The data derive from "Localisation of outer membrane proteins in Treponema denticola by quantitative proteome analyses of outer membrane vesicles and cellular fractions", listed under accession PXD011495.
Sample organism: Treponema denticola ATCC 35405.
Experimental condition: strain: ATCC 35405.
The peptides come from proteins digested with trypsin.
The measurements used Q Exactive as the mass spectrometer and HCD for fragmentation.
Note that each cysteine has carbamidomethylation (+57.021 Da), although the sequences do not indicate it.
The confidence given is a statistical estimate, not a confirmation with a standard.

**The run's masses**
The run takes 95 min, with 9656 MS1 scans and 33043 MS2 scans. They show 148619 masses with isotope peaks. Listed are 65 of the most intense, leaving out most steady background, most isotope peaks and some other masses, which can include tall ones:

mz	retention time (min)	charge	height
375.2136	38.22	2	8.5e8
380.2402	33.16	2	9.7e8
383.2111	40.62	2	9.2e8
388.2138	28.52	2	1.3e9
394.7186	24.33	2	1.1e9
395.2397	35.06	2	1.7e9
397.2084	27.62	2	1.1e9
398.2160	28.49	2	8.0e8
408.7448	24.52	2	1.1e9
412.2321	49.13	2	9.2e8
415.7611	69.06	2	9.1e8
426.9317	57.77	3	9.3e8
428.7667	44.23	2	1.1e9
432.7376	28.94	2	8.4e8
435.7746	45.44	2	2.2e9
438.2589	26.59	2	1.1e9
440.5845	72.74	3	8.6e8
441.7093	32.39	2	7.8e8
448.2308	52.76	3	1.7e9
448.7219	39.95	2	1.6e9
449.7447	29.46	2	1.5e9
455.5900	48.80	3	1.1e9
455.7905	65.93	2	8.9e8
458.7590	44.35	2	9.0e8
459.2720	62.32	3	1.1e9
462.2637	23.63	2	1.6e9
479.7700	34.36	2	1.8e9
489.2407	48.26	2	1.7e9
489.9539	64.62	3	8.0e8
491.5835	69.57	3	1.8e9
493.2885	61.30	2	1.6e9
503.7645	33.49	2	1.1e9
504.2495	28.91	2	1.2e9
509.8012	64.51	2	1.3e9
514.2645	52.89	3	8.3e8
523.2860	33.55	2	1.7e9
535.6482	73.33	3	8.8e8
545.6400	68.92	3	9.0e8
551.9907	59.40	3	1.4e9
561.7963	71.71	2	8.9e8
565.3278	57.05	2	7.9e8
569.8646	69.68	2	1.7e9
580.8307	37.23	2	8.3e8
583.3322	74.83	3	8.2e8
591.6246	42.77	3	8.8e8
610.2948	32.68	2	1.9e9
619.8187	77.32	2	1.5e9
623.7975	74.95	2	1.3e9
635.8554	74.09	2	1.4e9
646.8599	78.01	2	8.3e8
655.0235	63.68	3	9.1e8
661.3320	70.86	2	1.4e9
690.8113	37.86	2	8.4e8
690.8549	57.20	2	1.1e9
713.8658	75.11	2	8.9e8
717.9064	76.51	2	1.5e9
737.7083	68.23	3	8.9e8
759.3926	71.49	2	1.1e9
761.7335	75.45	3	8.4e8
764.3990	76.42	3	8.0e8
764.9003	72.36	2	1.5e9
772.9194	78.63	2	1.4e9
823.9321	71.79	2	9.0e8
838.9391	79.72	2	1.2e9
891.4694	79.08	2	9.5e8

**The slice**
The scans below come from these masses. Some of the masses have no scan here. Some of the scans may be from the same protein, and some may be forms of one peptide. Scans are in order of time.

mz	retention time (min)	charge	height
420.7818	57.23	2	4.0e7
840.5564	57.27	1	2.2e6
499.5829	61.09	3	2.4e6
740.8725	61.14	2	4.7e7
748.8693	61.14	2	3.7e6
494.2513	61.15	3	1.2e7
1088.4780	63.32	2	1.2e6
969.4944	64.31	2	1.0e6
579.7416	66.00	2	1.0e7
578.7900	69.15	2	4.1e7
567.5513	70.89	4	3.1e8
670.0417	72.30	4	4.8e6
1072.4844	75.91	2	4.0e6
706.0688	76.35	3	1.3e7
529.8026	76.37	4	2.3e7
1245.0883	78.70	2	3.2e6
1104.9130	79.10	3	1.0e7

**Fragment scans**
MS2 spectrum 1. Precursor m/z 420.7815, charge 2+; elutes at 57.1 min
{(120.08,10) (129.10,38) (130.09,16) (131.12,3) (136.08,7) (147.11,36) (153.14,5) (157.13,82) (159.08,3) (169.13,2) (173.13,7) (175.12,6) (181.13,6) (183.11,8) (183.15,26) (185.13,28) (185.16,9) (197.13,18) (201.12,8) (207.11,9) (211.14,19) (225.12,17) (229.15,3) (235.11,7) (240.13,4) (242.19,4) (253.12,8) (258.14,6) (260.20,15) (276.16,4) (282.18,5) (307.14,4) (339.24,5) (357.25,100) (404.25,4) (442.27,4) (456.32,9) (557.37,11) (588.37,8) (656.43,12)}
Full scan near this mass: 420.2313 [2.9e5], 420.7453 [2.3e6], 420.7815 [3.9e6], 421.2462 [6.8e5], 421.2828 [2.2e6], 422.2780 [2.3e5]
Proposed peptide: ALVTVPLK (prob. 99%)
Peaks accounted for:
y1-H2O	129.10
y1-NH3	130.09
y1	147.11
a2	157.13
VP-CO internal	169.13
VT-CO internal	173.13
VT-H2O internal	183.11
PL-CO internal	183.15
b2	185.13
VP internal	197.13
VT internal	201.12
PL internal	211.14
y2-H2O	242.19
y2	260.20
y3-H2O	339.24
y3	357.25
y4	456.32
y5	557.37
y6	656.43

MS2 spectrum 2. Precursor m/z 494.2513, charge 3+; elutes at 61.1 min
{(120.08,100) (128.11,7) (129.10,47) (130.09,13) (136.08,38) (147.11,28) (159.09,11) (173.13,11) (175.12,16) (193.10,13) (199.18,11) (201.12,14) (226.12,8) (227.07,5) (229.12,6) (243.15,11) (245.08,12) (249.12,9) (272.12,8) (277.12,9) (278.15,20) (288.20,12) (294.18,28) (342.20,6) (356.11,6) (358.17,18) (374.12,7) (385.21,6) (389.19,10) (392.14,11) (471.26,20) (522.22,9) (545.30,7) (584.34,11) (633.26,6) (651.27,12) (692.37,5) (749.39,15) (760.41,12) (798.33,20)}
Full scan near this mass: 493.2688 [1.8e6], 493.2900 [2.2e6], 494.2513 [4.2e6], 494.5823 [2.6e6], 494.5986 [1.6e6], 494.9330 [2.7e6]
Proposed peptide: NKDLIVFEDEMK (prob. 99%)
Peaks accounted for:
imm. F	120.08
y1-H2O	129.10
y1-NH3	130.09
y1	147.11
DL-CO internal	201.12
b2-NH3	226.12
ED-H2O internal	227.07
DL internal	229.12
b2	243.15
ED internal	245.08
FE-CO internal	249.12
FE internal	277.12
y2	278.15
DLI internal	342.20
EDE-H2O internal	356.11
b3	358.17
EDE internal	374.12
y3-H2O	389.19
FED internal	392.14
b4	471.26
y4	522.22
b5	584.34
y5-H2O	633.26
y5	651.27
y6	798.33

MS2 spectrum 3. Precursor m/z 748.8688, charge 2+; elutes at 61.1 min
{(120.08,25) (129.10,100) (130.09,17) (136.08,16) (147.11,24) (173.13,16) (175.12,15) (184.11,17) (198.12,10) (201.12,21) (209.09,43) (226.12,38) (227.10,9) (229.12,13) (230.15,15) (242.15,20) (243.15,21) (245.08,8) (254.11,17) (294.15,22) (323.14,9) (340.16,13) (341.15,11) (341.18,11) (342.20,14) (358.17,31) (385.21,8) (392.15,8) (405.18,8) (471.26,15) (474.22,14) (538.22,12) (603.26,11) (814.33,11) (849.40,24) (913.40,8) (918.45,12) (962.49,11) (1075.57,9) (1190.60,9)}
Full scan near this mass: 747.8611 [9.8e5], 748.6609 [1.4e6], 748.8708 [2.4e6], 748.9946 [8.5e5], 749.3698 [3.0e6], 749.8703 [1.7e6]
Relative to scan 2, the neutral mass is about 15.99 Da heavier. Recurring here: that scan's b2, b3, b4 and y1. Shifted by that mass: scan 2's y2 to 294.15, y4 to 538.22, y6 to 814.33.
Proposed peptide: NKDLIVFEDEM(ox)K (prob. 99%)
Peaks accounted for:
imm. F	120.08
y1-H2O	129.10
y1-NH3	130.09
y1	147.11
b2-NH3	226.12
y2-CH4SO	230.15
b2	243.15
y2	294.15
b3-H2O	340.16
b3-NH3	341.15
b6 2+	342.20
b3	358.17
FED internal	392.15
y3-H2O	405.18
b4	471.26
y4-CH4SO	474.22
y4	538.22
y5-CH4SO	603.26
y6	814.33
y7-CH4SO	849.40
y7	913.40
y8-CH4SO	962.49
y9-CH4SO	1075.57

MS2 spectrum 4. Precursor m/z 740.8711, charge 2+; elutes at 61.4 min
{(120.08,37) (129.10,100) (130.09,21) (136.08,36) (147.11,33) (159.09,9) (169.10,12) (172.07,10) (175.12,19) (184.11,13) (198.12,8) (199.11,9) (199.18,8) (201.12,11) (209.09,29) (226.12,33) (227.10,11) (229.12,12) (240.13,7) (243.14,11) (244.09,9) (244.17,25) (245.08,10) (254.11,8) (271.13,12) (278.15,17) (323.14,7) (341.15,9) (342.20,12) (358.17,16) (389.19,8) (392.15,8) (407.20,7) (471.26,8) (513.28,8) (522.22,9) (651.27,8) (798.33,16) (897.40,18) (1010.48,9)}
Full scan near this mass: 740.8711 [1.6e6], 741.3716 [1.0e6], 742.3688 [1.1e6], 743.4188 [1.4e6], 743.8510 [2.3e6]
The same neutral mass as scan 2, in a different charge state and at about the same time. Shared peaks include that scan's b2, b3, b4, y1, y2, y4, y5 and y6.
Proposed peptide: NKDLIVFEDEMK (prob. 99%)
Peaks accounted for:
imm. F	120.08
y1-H2O	129.10
y1-NH3	130.09
y1	147.11
DL-CO internal	201.12
b2-NH3	226.12
DL internal	229.12
b2	243.14
ED internal	245.08
y2	278.15
b3-NH3	341.15
DLI internal	342.20
b3	358.17
y3-H2O	389.19
FED internal	392.15
y3	407.20
b4	471.26
y4	522.22
y5	651.27
y6	798.33
y7	897.40
y8	1010.48

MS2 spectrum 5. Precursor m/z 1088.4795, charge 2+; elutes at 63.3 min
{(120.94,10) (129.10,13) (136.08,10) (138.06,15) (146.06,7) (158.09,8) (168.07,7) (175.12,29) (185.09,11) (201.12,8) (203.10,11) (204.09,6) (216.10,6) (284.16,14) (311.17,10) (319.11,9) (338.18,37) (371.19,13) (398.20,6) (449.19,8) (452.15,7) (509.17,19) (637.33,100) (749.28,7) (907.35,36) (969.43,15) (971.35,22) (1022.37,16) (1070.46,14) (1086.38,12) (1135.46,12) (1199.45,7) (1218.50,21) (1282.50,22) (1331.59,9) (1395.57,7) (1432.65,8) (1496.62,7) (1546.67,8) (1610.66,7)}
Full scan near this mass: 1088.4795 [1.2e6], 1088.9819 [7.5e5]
Proposed peptide: TTVSLNTIM(ox)IDGTGM(ox)CGGCR (prob. 90%)
Peaks accounted for:
y1-NH3	158.09
y1	175.12
b2-H2O	185.09
b2	203.10
GTG internal	216.10
b3-H2O	284.16
b4-H2O	371.19
y4	449.19
y7-CH4SO	749.28
y9-CH4SO	907.35
y9	971.35
y10-CH4SO	1022.37
y10	1086.38
y11-CH4SO	1135.46
y11	1199.45
y12-CH4SO	1282.50

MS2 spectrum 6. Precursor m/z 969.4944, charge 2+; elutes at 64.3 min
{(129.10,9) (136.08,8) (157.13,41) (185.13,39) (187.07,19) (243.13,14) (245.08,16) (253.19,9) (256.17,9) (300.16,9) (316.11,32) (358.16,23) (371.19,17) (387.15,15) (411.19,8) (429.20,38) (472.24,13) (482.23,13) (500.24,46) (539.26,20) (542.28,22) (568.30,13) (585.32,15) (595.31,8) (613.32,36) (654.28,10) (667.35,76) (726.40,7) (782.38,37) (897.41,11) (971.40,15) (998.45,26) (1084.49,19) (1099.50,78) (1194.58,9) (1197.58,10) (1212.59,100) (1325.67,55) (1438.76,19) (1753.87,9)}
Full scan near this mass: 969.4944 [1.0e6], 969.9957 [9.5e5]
Proposed peptide: AIADELIITTDDGSYGRK (prob. 99%)
Peaks accounted for:
y1-H2O	129.10
imm. Y	136.08
a2	157.13
b2	185.13
AD internal	187.07
EL internal	243.13
DE internal	245.08
b3	256.17
IAD internal	300.16
ADE internal	316.11
DEL internal	358.16
b4	371.19
IADE internal	429.20
a5	472.24
b5-H2O	482.23
b5	500.24
a6	585.32
b6-H2O	595.31
b6	613.32
y6	667.35
b7	726.40
y7	782.38
y8	897.41
y9	998.45
y10	1099.50
y11-H2O	1194.58
y11	1212.59
y12	1325.67
y13	1438.76
y16	1753.87

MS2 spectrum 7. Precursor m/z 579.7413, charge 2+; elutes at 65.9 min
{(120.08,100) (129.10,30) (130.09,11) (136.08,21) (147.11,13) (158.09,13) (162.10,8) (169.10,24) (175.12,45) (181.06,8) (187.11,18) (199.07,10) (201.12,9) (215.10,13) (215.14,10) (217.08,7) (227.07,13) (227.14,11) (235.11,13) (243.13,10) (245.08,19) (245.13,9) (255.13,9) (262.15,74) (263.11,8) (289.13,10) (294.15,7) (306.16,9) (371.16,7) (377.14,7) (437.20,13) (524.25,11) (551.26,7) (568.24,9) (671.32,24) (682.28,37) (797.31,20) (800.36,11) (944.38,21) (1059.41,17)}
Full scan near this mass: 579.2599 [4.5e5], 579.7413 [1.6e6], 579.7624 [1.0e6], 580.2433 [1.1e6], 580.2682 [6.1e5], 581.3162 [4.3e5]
Proposed peptide: VDFDNMMMR (prob. 99%)
Peaks accounted for:
imm. F	120.08
y1-NH3	158.09
y1	175.12
a2	187.11
b2	215.10
y2-NH3	289.13
y2	306.16
y3	437.20
y4	568.24
y5	682.28
y6	797.31
y7	944.38
y8	1059.41

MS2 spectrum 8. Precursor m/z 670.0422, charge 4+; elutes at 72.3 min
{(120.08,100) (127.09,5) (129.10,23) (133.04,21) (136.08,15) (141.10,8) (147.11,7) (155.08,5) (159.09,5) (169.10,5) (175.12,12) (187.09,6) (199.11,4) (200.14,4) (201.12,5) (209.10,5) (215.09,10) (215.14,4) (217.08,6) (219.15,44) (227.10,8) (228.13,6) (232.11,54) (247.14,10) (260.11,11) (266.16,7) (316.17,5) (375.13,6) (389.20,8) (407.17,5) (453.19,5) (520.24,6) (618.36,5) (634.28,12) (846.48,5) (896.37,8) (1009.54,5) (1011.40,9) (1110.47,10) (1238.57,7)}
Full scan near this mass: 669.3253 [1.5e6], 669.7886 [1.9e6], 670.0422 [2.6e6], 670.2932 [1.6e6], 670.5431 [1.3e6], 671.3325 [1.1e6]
Proposed peptide: unassigned

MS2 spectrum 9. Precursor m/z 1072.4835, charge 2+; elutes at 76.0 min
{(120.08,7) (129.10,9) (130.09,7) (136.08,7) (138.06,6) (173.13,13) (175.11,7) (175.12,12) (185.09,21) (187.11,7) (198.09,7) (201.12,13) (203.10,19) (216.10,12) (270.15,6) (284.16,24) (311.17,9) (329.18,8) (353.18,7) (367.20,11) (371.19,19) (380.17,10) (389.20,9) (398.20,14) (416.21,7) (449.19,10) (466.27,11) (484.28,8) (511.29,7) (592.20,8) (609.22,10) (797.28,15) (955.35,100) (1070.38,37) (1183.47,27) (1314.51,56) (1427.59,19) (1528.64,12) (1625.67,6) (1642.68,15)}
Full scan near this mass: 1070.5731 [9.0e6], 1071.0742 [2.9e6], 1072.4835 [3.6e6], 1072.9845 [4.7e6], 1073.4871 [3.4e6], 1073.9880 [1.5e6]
Relative to scan 5, the neutral mass is about 31.99 Da lighter. Recurring here: scan 5's b2, y1 and y4.
Proposed peptide: TTVSLNTIMIDGTGMCGGCR (prob. 99%)
Peaks accounted for:
TV-CO internal	173.13
a2	175.11
y1	175.12
b2-H2O	185.09
VS internal	187.11
NT-H2O internal	198.09
TV internal	201.12
b2	203.10
NT internal	216.10
b3-H2O	284.16
LNT-H2O internal	311.17
LNT internal	329.18
b4-H2O	371.19
b4	389.20
SLNT internal	416.21
y4	449.19
b5-H2O	484.28
y5-NH3	592.20
y5	609.22
y7	797.28
y9	955.35
y10	1070.38
y11	1183.47
y12	1314.51
y13	1427.59
y14	1528.64
y15-NH3	1625.67
y15	1642.68

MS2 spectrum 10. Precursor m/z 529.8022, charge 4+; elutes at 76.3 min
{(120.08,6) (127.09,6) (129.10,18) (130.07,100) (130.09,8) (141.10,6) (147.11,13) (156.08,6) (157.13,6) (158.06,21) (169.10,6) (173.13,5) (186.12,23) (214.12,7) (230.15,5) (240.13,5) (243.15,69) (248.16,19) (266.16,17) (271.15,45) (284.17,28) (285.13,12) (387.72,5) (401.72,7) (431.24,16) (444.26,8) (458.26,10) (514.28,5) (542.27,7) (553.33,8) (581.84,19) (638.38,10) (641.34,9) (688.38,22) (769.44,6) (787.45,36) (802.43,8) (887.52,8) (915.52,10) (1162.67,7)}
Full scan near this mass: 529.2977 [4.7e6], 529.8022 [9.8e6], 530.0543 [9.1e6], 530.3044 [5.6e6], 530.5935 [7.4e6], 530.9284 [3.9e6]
Proposed peptide: NVGDSIAAILGPLGRPSHITK (prob. 90%)
Peaks accounted for:
y1-H2O	129.10
y1-NH3	130.09
y1	147.11
a2	186.12
b2	214.12
y2-H2O	230.15
y2	248.16
y10 2+	553.33
y11 2+	581.84
y12 2+	638.38
y11	1162.67

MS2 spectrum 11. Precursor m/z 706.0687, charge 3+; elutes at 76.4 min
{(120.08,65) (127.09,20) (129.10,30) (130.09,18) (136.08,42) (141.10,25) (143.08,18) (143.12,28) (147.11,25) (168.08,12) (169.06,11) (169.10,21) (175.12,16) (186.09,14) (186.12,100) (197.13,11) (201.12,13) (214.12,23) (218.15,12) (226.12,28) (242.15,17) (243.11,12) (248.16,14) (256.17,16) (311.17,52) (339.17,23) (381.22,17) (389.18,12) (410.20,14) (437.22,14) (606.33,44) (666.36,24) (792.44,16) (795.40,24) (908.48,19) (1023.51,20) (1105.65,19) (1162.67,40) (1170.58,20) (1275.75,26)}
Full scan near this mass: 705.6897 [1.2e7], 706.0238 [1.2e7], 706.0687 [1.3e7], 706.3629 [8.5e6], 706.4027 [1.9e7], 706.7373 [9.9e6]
Same neutral mass as scan 10, at another charge and at about the same time. Shared peaks include scan 10's b2, y1, y2 and y11.
Proposed peptide: NVGDSIAAILGPLGRPSHITK (prob. 90%)
Peaks accounted for:
y1-H2O	129.10
y1-NH3	130.09
y1	147.11
a2	186.12
b2	214.12
y2	248.16
IAA internal	256.17
y10	1105.65
y11	1162.67
y12	1275.75

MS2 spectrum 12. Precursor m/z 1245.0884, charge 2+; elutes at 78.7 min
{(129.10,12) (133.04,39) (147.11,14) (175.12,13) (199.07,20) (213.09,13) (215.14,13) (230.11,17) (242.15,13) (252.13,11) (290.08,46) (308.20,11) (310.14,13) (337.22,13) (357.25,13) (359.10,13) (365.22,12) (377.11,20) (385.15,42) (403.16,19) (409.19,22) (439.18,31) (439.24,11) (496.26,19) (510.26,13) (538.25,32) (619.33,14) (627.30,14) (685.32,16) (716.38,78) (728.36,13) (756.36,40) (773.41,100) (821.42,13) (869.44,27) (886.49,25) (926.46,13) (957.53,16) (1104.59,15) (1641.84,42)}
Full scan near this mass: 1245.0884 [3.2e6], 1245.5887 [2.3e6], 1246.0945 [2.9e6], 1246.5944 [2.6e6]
Proposed peptide: ELCESQTPPDEVFAIGPPIMMK (prob. 90%)
Peaks accounted for:
y1-H2O	129.10
imm. C(cam)	133.04
y1	147.11
PD internal	213.09
a2	215.14
QT internal	230.11
AIG internal	242.15
GPP internal	252.13
CE internal	290.08
PPI internal	308.20
PPD internal	310.14
CES-H2O internal	359.10
IGPP internal	365.22
CES internal	377.11
b3-H2O	385.15
b3	403.16
y3	409.19
PPDE internal	439.18
PPIM internal	439.24
PPDEV internal	538.25
y5	619.33
PPDEVF internal	685.32
y6	716.38
y7	773.41
y15 2+	821.42
y8	886.49
y9	957.53
y10	1104.59
y15	1641.84

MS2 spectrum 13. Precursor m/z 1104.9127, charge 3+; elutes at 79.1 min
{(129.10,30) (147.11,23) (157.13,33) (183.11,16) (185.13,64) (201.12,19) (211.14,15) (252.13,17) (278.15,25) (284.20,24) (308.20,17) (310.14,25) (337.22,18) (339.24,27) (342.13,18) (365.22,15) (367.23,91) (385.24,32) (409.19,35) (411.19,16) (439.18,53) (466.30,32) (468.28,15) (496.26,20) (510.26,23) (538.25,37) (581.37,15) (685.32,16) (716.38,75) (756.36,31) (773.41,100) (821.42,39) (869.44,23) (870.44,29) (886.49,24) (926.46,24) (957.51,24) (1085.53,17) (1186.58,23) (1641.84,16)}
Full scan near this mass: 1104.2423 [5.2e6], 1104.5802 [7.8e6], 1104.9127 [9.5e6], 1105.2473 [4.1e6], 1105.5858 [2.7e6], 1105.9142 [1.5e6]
Proposed peptide: ALVTVPLKELCESQTPPDEVFAIGPPIMMK isolated at M+2 (prob. 90%)
Peaks accounted for:
y1-H2O	129.10
y1	147.11
a2	157.13
VT-H2O internal	183.11
b2	185.13
VT internal	201.12
PL internal	211.14
GPP internal	252.13
y2	278.15
b3	284.20
PPI internal	308.20
PPD internal	310.14
PLK internal	339.24
PDE internal	342.13
IGPP internal	365.22
b4-H2O	367.23
b4	385.24
y3	409.19
TPPD internal	411.19
PPDE internal	439.18
b5-H2O	466.30
PLKE internal	468.28
PPDEV internal	538.25
b6	581.37
PPDEVF internal	685.32
y6	716.38
y7	773.41
y15 2+	821.42
y8	886.49
y15	1641.84

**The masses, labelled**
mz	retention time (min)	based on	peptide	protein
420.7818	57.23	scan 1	ALVTVPLK	Oxidoreductase, NAD-binding (Q73QN5)
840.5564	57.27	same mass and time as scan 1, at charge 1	ALVTVPLK	Oxidoreductase, NAD-binding (Q73QN5)
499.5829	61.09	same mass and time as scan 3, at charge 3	NKDLIVFEDEM(ox)K	Oxidoreductase, NAD-binding (Q73QN5)
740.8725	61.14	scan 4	NKDLIVFEDEMK	Oxidoreductase, NAD-binding (Q73QN5)
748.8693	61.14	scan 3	NKDLIVFEDEM(ox)K	Oxidoreductase, NAD-binding (Q73QN5)
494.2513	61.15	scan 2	NKDLIVFEDEMK	Oxidoreductase, NAD-binding (Q73QN5)
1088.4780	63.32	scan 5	TTVSLNTIM(ox)IDGTGM(ox)CGGCR	Oxidoreductase, NAD-binding (Q73QN5)
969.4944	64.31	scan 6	AIADELIITTDDGSYGRK	Oxidoreductase, NAD-binding (Q73QN5)
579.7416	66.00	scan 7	VDFDNMMMR	Oxidoreductase, NAD-binding (Q73QN5)
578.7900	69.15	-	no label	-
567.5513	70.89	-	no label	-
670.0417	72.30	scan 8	no label	-
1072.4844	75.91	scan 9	TTVSLNTIMIDGTGMCGGCR	Oxidoreductase, NAD-binding (Q73QN5)
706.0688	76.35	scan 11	NVGDSIAAILGPLGRPSHITK	Oxidoreductase, NAD-binding (Q73QN5)
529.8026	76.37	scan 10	NVGDSIAAILGPLGRPSHITK	Oxidoreductase, NAD-binding (Q73QN5)
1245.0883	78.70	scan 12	ELCESQTPPDEVFAIGPPIMMK	Oxidoreductase, NAD-binding (Q73QN5)
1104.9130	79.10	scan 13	ALVTVPLKELCESQTPPDEVFAIGPPIMMK isolated at M+2	Oxidoreductase, NAD-binding (Q73QN5)

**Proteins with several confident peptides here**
- Scans 1, 2, 3, 4, 5, 6, 7, 9, 10, 11, 12 and 13: 8 peptides of Oxidoreductase, NAD-binding (TDE_0408, Q73QN5). These scans cover residues 78-98, 136-195, 208-227 and 249-257 of its 278 residues.